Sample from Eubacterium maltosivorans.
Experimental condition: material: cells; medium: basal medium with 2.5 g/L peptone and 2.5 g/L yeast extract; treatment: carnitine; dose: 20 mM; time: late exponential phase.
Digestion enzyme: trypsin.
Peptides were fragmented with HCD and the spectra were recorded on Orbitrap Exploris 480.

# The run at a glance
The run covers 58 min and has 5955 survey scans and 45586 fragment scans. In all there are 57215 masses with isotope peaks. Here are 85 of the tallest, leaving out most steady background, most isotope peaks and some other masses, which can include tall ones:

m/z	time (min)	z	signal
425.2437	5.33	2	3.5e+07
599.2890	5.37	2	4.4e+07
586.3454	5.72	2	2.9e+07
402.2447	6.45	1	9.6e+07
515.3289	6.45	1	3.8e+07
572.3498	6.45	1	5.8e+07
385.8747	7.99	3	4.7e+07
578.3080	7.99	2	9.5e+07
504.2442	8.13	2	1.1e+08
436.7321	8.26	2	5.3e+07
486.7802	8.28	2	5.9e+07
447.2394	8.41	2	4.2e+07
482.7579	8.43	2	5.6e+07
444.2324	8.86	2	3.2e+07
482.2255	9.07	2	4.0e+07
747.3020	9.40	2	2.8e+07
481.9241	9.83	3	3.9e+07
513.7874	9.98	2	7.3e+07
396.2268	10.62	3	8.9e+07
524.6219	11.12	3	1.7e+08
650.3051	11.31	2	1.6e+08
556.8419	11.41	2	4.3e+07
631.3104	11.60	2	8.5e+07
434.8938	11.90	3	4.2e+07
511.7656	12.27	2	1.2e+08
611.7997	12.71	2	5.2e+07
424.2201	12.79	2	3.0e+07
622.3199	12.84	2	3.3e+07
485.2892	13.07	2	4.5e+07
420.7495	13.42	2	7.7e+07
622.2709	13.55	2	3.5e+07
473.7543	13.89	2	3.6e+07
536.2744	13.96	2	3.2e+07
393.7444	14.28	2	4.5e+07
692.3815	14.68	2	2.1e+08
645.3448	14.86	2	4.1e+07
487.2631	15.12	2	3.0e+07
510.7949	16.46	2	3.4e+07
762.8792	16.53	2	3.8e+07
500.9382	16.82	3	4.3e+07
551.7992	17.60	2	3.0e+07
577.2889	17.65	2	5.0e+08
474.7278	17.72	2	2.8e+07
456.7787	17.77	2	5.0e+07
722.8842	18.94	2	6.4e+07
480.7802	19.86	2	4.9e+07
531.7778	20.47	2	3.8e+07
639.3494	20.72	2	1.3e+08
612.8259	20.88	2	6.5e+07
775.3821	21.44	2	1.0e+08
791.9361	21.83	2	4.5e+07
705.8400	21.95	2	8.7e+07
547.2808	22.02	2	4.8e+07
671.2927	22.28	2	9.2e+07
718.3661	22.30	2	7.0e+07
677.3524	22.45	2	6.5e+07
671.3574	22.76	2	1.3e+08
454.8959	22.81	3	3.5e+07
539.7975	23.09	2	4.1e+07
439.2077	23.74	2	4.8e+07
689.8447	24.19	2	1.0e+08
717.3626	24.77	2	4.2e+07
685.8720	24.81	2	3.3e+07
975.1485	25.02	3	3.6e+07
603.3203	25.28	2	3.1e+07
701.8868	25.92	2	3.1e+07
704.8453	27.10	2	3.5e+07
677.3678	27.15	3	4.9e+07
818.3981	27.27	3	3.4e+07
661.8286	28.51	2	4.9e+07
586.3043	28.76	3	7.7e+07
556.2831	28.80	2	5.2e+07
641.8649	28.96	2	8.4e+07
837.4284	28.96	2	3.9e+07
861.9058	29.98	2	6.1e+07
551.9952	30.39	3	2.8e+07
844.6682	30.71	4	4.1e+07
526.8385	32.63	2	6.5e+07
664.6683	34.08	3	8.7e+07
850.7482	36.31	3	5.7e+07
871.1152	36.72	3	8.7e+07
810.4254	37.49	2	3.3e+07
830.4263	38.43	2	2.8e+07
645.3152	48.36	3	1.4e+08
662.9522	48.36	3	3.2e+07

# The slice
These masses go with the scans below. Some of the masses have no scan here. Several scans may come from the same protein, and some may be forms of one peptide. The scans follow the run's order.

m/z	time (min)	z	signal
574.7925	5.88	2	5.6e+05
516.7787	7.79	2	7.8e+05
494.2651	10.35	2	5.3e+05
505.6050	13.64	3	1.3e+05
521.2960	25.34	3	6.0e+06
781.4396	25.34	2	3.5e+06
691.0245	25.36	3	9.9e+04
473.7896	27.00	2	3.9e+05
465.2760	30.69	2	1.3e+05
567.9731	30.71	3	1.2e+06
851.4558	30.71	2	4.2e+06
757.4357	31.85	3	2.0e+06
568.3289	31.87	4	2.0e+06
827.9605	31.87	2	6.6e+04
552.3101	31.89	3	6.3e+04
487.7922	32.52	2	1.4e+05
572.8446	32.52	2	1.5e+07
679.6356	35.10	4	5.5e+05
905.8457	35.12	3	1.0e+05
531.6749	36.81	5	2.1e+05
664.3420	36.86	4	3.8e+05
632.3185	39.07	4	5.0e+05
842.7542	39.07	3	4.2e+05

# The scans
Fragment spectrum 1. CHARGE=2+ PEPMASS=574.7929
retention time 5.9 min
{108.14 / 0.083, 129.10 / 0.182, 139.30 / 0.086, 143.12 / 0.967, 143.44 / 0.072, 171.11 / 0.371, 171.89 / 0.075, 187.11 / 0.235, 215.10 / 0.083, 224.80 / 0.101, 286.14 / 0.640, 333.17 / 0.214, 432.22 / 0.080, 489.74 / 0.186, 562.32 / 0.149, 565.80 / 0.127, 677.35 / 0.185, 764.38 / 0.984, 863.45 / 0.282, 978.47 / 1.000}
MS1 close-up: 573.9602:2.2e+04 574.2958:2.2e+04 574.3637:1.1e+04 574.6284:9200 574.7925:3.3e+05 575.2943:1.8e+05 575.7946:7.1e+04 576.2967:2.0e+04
Putative IDs:
* GIDVSDTKGEK | 99%
Peak labels:
ion	m/z
y1-H2O	129.10
a2	143.12
b2	171.11
internal VS	187.11
internal DV	215.10
b3	286.14
y3	333.17
y8²⁺	432.22
y9²⁺	489.74
y5	562.32
parent-H2O²⁺	565.80
y6	677.35
y7	764.38
y8	863.45
y9	978.47

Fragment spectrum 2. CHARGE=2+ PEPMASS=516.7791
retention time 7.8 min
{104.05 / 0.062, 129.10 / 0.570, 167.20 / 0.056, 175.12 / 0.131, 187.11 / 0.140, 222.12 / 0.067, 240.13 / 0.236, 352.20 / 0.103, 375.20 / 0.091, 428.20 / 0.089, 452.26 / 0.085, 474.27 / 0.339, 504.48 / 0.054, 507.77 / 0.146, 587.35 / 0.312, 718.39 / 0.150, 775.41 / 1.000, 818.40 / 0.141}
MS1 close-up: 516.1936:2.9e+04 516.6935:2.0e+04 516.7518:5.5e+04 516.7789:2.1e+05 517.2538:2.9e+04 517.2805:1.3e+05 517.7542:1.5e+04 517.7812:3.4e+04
Putative IDs:
* EKGMIVAER | 99%
Peak labels:
ion	m/z
immonium M	104.05
y1	175.12
b2-H2O	240.13
y3	375.20
b4-H2O	428.20
y8²⁺	452.26
y4	474.27
parent-H2O²⁺	507.77
y5	587.35
y6	718.39
y7	775.41

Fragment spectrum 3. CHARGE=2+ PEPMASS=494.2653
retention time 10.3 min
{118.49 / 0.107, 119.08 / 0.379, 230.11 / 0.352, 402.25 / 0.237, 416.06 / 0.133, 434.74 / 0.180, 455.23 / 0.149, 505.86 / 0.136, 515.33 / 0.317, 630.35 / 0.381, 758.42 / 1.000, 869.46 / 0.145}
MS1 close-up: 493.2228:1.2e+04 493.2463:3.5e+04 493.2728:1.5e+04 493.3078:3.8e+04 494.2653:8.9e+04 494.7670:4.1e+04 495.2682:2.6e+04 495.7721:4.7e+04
Putative IDs:
* TQQDILNR | 99%
Peak labels:
ion	m/z
b2	230.11
y3	402.25
y7-H2O²⁺	434.74
y4	515.33
y5	630.35
y6	758.42

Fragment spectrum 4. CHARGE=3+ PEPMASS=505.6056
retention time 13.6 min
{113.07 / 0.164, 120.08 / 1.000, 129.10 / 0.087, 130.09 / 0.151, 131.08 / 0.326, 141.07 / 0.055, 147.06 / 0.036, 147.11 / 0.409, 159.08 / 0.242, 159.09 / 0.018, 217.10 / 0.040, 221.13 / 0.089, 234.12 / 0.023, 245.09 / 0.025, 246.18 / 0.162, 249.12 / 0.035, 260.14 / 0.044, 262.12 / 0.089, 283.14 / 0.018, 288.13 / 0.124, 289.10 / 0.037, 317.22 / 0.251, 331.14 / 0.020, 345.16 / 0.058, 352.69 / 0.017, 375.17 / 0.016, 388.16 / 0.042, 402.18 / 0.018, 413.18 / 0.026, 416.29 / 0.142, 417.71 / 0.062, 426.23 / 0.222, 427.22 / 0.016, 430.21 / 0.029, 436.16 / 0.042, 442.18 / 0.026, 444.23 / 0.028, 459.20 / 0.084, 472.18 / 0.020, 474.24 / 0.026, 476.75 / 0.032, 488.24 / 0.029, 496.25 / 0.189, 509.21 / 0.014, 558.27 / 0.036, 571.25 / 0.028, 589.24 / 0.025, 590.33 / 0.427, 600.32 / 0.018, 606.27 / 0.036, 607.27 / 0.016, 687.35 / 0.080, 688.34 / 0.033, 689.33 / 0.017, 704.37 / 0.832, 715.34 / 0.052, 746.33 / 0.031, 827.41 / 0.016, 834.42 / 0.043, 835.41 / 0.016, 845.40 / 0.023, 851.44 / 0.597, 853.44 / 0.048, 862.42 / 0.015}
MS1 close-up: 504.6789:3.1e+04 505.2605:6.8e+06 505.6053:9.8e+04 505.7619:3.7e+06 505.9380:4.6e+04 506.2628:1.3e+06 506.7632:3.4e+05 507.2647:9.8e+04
Putative IDs: not identified

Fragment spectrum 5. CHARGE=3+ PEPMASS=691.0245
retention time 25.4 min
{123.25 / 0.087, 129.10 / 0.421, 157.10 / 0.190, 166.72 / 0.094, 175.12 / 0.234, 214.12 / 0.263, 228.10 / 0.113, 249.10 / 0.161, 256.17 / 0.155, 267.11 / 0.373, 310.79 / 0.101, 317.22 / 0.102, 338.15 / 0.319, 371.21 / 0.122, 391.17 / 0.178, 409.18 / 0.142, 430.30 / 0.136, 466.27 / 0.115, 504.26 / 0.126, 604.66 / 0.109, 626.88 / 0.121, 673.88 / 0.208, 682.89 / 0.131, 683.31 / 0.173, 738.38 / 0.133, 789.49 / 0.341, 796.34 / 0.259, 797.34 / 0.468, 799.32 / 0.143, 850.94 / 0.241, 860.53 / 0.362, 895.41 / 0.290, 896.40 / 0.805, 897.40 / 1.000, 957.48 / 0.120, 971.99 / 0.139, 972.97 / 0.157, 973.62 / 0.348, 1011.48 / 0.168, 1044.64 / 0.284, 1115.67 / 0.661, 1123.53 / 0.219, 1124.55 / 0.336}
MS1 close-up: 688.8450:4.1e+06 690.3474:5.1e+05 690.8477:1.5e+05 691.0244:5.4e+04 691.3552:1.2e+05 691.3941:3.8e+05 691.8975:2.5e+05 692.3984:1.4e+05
Putative IDs:
* KAGNPQPLYEEIGDIRDR | 60%
Peak labels:
ion	m/z
y1	175.12
b4	371.21
y12²⁺	738.38
y14²⁺	850.94
y17²⁺	971.99
Probable co-eluting peptide: EHAALAPVYLGIK, charge 2, m/z 691.40; its peaks: b2 267.11, y3 317.22, b3 338.15, b4 409.18, y7 789.49, y8 860.53, y9 973.62

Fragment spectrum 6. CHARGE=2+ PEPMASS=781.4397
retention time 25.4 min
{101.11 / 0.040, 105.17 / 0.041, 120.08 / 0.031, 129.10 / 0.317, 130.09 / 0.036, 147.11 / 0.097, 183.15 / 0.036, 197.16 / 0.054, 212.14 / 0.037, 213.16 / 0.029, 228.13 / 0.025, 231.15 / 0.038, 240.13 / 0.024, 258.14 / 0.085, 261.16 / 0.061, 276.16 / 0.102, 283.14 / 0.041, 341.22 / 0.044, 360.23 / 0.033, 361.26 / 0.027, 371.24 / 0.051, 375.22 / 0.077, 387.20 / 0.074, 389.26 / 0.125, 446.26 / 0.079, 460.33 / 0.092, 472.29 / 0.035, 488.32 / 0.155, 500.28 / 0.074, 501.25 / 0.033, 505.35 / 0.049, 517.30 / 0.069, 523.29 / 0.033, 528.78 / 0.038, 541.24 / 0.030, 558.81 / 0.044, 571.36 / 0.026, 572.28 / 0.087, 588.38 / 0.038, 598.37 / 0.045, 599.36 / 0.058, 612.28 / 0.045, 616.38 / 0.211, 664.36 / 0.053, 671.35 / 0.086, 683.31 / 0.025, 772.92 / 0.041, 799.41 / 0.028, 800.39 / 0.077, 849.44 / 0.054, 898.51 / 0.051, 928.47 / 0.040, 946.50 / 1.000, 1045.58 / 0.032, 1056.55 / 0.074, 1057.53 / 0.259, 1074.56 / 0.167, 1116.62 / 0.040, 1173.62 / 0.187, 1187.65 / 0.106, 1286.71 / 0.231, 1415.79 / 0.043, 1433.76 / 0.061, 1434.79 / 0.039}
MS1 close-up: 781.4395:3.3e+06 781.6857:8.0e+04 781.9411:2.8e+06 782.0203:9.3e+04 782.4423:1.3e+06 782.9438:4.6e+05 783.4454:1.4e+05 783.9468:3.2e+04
Putative IDs:
* KFLVQPGQFAAVEK | 99%
Peak labels:
ion	m/z
a1	101.11
immonium F	120.08
y1-H2O	129.10
y1-NH3	130.09
y1	147.11
internal LV	213.16
internal VQ	228.13
y2-H2O	258.14
internal FL	261.16
y2	276.16
internal QPG	283.14
internal LVQ	341.22
internal FLV	360.23
a3	361.26
b3-H2O	371.24
y3	375.22
b3	389.26
y4	446.26
a4	460.33
b4	488.32
internal PGQFA	501.25
y5	517.30
b9²⁺	523.29
y10-H2O²⁺	528.78
b10²⁺	558.81
internal PGQFAA	572.28
a5	588.38
b5-H2O	598.37
b5	616.38
y6	664.36
parent-NH3²⁺	772.92
y8	849.44
b8	898.51
y9	946.50
b9	1045.58
y10-H2O	1056.55
y10-NH3	1057.53
y10	1074.56
b10	1116.62
y11	1173.62
b11	1187.65
b12	1286.71

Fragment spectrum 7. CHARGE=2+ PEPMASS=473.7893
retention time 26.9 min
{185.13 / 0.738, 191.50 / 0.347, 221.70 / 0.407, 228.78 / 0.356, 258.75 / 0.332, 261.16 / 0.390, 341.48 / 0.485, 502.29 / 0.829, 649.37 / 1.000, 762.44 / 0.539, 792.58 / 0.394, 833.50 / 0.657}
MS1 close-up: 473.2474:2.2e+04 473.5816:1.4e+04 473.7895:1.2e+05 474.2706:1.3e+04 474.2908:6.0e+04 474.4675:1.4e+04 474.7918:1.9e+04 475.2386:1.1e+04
Putative IDs:
* IALFAGINK | 99%
Peak labels:
ion	m/z
b2	185.13
y2	261.16
y5	502.29
y6	649.37
y7	762.44
y8	833.50

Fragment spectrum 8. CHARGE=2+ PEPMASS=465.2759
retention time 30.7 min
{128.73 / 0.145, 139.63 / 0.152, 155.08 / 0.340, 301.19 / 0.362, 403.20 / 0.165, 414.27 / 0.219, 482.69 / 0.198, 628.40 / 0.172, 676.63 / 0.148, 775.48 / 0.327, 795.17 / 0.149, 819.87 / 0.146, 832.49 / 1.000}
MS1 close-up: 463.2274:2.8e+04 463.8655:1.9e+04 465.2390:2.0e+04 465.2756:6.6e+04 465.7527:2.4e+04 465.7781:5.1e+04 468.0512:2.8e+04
Putative IDs:
* PGFTIIGPK | 99%
Peak labels:
ion	m/z
b2	155.08
y3	301.19
b4	403.20
y4	414.27
y6	628.40
y7	775.48
y8	832.49

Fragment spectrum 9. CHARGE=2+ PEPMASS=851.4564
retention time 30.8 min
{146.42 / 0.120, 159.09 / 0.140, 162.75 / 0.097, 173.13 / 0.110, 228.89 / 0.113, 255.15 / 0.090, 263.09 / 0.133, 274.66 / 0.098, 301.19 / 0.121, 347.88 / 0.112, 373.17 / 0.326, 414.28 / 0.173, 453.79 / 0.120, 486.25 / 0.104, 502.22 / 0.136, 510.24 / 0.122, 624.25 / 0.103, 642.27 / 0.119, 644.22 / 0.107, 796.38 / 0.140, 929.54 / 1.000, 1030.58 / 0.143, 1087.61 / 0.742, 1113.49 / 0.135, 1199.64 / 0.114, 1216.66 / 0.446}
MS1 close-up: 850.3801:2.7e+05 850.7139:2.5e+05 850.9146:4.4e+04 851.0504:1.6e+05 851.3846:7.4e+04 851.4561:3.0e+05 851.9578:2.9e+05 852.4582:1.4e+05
Putative IDs:
* LSGDLEGTPGFTIIGPK | 90%
Peak labels:
ion	m/z
a2	173.13
y3	301.19
b4	373.17
y4	414.28
b5	486.25
y9	929.54
y10	1030.58
y11	1087.61
y12-NH3	1199.64
y12	1216.66

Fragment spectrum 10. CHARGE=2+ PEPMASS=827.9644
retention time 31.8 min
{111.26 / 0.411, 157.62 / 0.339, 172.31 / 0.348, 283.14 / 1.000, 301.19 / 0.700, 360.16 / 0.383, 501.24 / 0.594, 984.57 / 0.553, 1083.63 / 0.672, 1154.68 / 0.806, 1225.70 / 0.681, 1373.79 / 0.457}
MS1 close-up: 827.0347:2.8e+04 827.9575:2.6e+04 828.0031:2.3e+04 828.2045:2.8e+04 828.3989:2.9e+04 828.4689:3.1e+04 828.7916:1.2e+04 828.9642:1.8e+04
Putative IDs:
* PGQFAAVEKVDIVGPK | 90%
Peak labels:
ion	m/z
b3	283.14
y3	301.19
b5	501.24
y9	984.57
y10	1083.63
y11	1154.68
y12	1225.70

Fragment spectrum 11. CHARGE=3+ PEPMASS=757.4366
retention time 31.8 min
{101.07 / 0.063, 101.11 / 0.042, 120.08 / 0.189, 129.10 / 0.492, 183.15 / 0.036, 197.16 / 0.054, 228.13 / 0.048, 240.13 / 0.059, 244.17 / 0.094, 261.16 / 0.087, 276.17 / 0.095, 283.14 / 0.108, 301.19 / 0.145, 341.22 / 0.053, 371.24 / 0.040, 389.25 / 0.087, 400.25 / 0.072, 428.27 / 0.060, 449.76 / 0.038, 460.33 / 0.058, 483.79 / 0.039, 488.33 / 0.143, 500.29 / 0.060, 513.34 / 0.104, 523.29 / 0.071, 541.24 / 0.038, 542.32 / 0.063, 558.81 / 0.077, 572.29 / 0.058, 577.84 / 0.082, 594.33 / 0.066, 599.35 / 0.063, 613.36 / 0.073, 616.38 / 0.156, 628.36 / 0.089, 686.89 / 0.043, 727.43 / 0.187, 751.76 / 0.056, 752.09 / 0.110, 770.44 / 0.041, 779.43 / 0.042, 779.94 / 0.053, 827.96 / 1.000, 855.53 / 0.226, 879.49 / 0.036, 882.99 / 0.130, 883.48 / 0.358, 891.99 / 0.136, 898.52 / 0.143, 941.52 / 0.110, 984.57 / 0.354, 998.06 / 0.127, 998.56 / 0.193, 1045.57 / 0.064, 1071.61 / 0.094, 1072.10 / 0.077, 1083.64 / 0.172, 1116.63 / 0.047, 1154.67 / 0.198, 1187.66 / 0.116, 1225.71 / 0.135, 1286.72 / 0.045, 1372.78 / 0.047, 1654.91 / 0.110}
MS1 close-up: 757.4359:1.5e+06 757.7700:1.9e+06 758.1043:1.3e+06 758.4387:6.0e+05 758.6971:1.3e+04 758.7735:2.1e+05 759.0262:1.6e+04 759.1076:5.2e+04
Compared with scan 10, the neutral mass is about 615.37 Da heavier. The two peak together, so the shorter may have broken off the longer in the ion source. Recurring here: that scan's y3, y9, y10, y11 and y12. Moved by the same mass: scan 10's b3 to 898.52 (b8 here), b5 to 1116.63 (b10 here).
Putative IDs:
* KFLVQPGQFAAVEKVDIVGPK | 99%
Peak labels:
ion	m/z
immonium Q	101.07
a1	101.11
immonium F	120.08
y1-H2O	129.10
internal VQ	228.13
y2	244.17
internal FL	261.16
b2	276.17
internal QPG	283.14
y3	301.19
internal LVQ	341.22
b3-H2O	371.24
b3	389.25
y4	400.25
y8²⁺	428.27
b8²⁺	449.76
a4	460.33
y9-H2O²⁺	483.79
b4	488.33
y5	513.34
b9²⁺	523.29
y10²⁺	542.32
b10²⁺	558.81
internal PGQFAA	572.29
y11²⁺	577.84
b11²⁺	594.33
b5-NH3	599.35
y12²⁺	613.36
b5	616.38
y6	628.36
y13²⁺	686.89
y7	727.43
parent-NH3³⁺	751.76
parent-NH3³⁺ M+1	752.09
b7	770.44
y15²⁺	779.43
y15²⁺ M+1	779.94
y16²⁺	827.96
y8	855.53
b16²⁺	879.49
y17-H2O²⁺	882.99
y17-NH3²⁺	883.48
y17²⁺	891.99
b8	898.52
y18²⁺	941.52
y9	984.57
y19²⁺	998.06
y19²⁺ M+1	998.56
b9	1045.57
y20²⁺	1071.61
y10	1083.64
b10	1116.63
y11	1154.67
b11	1187.66
y12	1225.71
b12	1286.72
y13	1372.78
y16	1654.91

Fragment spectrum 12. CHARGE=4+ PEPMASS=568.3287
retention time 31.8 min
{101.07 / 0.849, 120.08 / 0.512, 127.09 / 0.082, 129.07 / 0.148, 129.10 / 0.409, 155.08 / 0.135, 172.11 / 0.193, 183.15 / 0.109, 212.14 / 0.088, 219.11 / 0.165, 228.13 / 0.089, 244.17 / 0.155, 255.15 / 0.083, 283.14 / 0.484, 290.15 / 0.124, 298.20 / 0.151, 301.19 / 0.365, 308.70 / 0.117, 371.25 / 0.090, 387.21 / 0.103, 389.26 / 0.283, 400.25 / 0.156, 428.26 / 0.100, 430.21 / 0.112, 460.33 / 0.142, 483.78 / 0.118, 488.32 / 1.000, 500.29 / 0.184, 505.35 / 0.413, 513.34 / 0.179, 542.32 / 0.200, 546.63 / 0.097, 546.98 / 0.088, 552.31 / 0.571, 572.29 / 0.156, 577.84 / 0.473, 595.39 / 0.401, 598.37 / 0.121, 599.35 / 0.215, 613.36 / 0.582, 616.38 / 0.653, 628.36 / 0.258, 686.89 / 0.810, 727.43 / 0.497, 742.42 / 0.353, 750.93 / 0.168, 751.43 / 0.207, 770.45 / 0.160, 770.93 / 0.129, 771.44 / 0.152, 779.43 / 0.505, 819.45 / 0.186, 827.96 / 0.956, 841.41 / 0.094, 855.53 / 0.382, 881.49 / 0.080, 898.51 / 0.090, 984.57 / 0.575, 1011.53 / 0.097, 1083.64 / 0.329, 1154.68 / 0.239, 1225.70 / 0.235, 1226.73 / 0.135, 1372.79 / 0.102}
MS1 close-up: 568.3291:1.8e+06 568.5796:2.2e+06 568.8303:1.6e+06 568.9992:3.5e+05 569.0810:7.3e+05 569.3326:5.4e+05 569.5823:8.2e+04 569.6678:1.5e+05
The same neutral mass as scan 11, at another charge and at about the same time. Shared peaks include that scan's y11, y11²⁺, y12, y12²⁺, y13, y13²⁺, y15²⁺ and y16²⁺.
Putative IDs:
* KFLVQPGQFAAVEKVDIVGPK | 99%
Peak labels:
ion	m/z
immonium Q	101.07
immonium F	120.08
internal PG-CO	127.09
y1-H2O	129.10
internal PG	155.08
internal FA	219.11
internal VQ	228.13
y2	244.17
internal QPG	283.14
internal FAA	290.15
y3	301.19
b5²⁺	308.70
b3-H2O	371.25
b3	389.26
y4	400.25
y8²⁺	428.26
internal PGQF	430.21
a4	460.33
y9-H2O²⁺	483.78
b4	488.32
y5	513.34
y10²⁺	542.32
y16³⁺	552.31
internal PGQFAA	572.29
y11²⁺	577.84
b5-H2O	598.37
b5-NH3	599.35
y12²⁺	613.36
b5	616.38
y6	628.36
y13²⁺	686.89
y7	727.43
y14-NH3²⁺	742.42
y14²⁺	750.93
y14²⁺ M+1	751.43
b7	770.45
y15-NH3²⁺	770.93
y15²⁺	779.43
y16-NH3²⁺	819.45
y16²⁺	827.96
y8	855.53
b8-NH3	881.49
b8	898.51
y9	984.57
y10	1083.64
y11	1154.68
y12	1225.70
y13	1372.79

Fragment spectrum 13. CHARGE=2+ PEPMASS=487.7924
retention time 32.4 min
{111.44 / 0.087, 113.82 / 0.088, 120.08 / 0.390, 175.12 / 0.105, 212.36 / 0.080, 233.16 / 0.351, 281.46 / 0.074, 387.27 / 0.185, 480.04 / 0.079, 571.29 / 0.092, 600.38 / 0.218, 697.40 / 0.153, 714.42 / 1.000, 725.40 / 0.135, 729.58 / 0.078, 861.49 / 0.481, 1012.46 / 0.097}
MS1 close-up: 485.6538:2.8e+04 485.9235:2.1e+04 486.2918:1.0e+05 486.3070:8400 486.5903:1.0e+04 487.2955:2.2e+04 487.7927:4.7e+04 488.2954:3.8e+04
Putative IDs:
* IFNNVLVR | 99%
Peak labels:
ion	m/z
immonium F	120.08
y1	175.12
a2	233.16
y3	387.27
b5-NH3	571.29
y5	600.38
y6-NH3	697.40
y6	714.42
y7	861.49

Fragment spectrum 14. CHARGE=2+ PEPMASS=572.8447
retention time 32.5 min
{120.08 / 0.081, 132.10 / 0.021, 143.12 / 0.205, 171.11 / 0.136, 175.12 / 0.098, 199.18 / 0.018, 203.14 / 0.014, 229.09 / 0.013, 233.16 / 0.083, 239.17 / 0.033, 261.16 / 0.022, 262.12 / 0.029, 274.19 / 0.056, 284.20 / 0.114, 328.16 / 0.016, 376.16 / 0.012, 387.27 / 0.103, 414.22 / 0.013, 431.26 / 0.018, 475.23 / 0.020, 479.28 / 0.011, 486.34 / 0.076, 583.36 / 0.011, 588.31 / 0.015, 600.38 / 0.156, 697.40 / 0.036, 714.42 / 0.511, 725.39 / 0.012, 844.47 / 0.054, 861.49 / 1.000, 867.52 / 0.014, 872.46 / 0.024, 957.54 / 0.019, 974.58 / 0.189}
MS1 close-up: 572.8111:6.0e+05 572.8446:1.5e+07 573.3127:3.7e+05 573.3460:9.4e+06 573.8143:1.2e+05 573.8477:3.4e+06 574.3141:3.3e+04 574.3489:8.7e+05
Against scan 13, the neutral mass is about 170.10 Da heavier. The two peak together, so the shorter may have broken off the longer in the ion source. Recurring here: that scan's y1, y3, y5, y6 and y7.
Putative IDs:
* GLIFNNVLVR | 99%
Peak labels:
ion	m/z
immonium F	120.08
a2	143.12
b2	171.11
y1	175.12
internal NN	229.09
internal IF-CO	233.16
internal IF	261.16
internal FN	262.12
y2	274.19
b3	284.20
internal NNV	328.16
internal FNN	376.16
y3	387.27
internal FNNV	475.23
y8-NH3²⁺	479.28
y4	486.34
y5-NH3	583.36
y5	600.38
y6-NH3	697.40
y6	714.42
y7-NH3	844.47
y7	861.49
y8-NH3	957.54
y8	974.58

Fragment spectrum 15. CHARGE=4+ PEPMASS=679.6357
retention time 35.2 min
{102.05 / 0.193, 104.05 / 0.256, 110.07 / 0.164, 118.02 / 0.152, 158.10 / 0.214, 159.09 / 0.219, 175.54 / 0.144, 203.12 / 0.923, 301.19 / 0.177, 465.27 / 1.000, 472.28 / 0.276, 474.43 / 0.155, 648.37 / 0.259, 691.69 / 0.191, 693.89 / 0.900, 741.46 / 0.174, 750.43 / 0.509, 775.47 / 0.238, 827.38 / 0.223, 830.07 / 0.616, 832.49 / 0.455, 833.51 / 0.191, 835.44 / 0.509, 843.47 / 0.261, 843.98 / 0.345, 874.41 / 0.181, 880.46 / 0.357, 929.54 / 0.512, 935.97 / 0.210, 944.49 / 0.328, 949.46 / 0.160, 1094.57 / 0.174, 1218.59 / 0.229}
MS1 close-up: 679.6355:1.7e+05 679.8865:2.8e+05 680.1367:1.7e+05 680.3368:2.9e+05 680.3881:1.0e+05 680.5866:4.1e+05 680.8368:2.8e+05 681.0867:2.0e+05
Relative to scan 8, the neutral mass is about 1785.98 Da heavier. Shared peaks include that scan's y3, y7 and y8.
Putative IDs:
* LGIHQVPIRLSGDLEGTPGFTIIGPK | 90%
Peak labels:
ion	m/z
immonium E	102.05
immonium H	110.07
y3	301.19
y9²⁺	465.27
b13²⁺	693.89
b14²⁺	750.43
y7	775.47
y8	832.49
b16²⁺	843.47
b16²⁺ M+1	843.98
y9	929.54

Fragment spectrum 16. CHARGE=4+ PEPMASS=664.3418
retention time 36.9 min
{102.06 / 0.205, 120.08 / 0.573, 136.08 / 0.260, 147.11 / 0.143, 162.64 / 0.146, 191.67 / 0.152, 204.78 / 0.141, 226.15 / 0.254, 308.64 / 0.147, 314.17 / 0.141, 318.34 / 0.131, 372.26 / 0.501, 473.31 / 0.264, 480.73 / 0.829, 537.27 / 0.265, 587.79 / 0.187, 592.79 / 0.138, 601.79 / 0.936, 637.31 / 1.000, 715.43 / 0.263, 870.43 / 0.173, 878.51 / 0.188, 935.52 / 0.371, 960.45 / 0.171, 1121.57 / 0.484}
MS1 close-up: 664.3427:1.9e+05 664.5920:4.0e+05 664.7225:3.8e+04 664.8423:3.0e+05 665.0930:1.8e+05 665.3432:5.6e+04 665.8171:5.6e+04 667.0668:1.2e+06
Putative IDs:
* HIHLSQEDLEALFGEGYELTPKK | 99%
Peak labels:
ion	m/z
immonium E	102.06
immonium F	120.08
immonium Y	136.08
y1	147.11
internal PK	226.15
internal LEA	314.17
y3	372.26
y4	473.31
b8²⁺	480.73
b9²⁺	537.27
b10-H2O²⁺	592.79
b10²⁺	601.79
b11²⁺	637.31
y6	715.43
y8	935.52
b8	960.45
y10	1121.57

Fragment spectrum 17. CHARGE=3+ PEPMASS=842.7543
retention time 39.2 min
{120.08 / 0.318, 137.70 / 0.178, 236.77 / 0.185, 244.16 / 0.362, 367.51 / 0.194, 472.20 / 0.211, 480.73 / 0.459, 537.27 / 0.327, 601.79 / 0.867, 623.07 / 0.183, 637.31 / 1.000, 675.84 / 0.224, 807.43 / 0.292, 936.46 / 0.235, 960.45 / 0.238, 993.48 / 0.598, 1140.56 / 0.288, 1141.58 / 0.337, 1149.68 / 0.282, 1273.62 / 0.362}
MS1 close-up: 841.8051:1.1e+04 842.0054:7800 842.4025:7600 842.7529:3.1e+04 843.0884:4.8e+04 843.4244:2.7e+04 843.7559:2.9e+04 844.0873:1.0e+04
Against scan 16, the neutral mass is about 128.10 Da lighter. The peaks in common include that scan's b8, b8²⁺, b9²⁺, b10²⁺ and b11²⁺. Shifted by that mass: that scan's y3 to 244.16 (y2 here), y8 to 807.43 (y7 here), y10 to 993.48 (y9 here).
Putative IDs:
* HIHLSQEDLEALFGEGYELTPK | 90%
Peak labels:
ion	m/z
immonium F	120.08
y2	244.16
b8²⁺	480.73
b9²⁺	537.27
b10²⁺	601.79
b11²⁺	637.31
y7	807.43
y8	936.46
b8	960.45
y9	993.48
y10	1140.56
b11	1273.62

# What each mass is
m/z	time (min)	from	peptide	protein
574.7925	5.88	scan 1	GIDVSDTKGEK	Trimethylamine methyltransferase (A0A4P9C9T2)
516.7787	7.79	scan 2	EKGMIVAER	Phosphate propanoyltransferase (A0A4P9CCT2)
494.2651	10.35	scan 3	TQQDILNR	Trimethylamine methyltransferase (A0A4P9C9T2)
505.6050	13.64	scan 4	unlabelled	-
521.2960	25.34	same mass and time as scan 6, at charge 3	KFLVQPGQFAAVEK	Phosphate propanoyltransferase (A0A4P9CCT2)
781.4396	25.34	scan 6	KFLVQPGQFAAVEK	Phosphate propanoyltransferase (A0A4P9CCT2)
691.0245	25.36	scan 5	KAGNPQPLYEEIGDIRDR (uncertain)	Trimethylamine methyltransferase (A0A4P9C9T2), if the peptide is right
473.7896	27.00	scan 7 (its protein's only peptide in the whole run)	IALFAGINK	fabZ (rests on one peptide)
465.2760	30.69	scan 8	PGFTIIGPK	Phosphate propanoyltransferase (A0A4P9CCT2)
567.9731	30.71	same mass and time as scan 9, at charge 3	LSGDLEGTPGFTIIGPK	Phosphate propanoyltransferase (A0A4P9CCT2)
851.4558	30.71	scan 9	LSGDLEGTPGFTIIGPK	Phosphate propanoyltransferase (A0A4P9CCT2)
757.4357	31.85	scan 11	KFLVQPGQFAAVEKVDIVGPK	Phosphate propanoyltransferase (A0A4P9CCT2)
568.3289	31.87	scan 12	KFLVQPGQFAAVEKVDIVGPK	Phosphate propanoyltransferase (A0A4P9CCT2)
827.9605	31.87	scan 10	PGQFAAVEKVDIVGPK	Phosphate propanoyltransferase (A0A4P9CCT2)
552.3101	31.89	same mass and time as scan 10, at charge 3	PGQFAAVEKVDIVGPK	Phosphate propanoyltransferase (A0A4P9CCT2)
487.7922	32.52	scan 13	IFNNVLVR	Phosphate propanoyltransferase (A0A4P9CCT2)
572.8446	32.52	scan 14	GLIFNNVLVR	Phosphate propanoyltransferase (A0A4P9CCT2)
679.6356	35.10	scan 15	LGIHQVPIRLSGDLEGTPGFTIIGPK	Phosphate propanoyltransferase (A0A4P9CCT2)
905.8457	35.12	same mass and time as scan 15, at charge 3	LGIHQVPIRLSGDLEGTPGFTIIGPK	Phosphate propanoyltransferase (A0A4P9CCT2)
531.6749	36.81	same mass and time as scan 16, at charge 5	HIHLSQEDLEALFGEGYELTPKK	Phosphate propanoyltransferase (A0A4P9CCT2)
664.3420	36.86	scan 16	HIHLSQEDLEALFGEGYELTPKK	Phosphate propanoyltransferase (A0A4P9CCT2)
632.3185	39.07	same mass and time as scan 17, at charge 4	HIHLSQEDLEALFGEGYELTPK	Phosphate propanoyltransferase (A0A4P9CCT2)
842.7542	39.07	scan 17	HIHLSQEDLEALFGEGYELTPK	Phosphate propanoyltransferase (A0A4P9CCT2)

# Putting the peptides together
- Scans 1 and 3: 2 peptides of Trimethylamine methyltransferase (CPZ25_013745, A0A4P9C9T2). These scans cover residues 387-397 and 470-477 of its 485 residues. Scan 5 may belong here too.
- Scans 2, 6, 8, 9, 10, 11, 12, 13, 14, 15, 16 and 17: 11 peptides of Phosphate propanoyltransferase (CPZ25_020025, A0A4P9CCT2). These scans cover residues 13-55, 83-108, 114-122 and 151-160 of its 219 residues.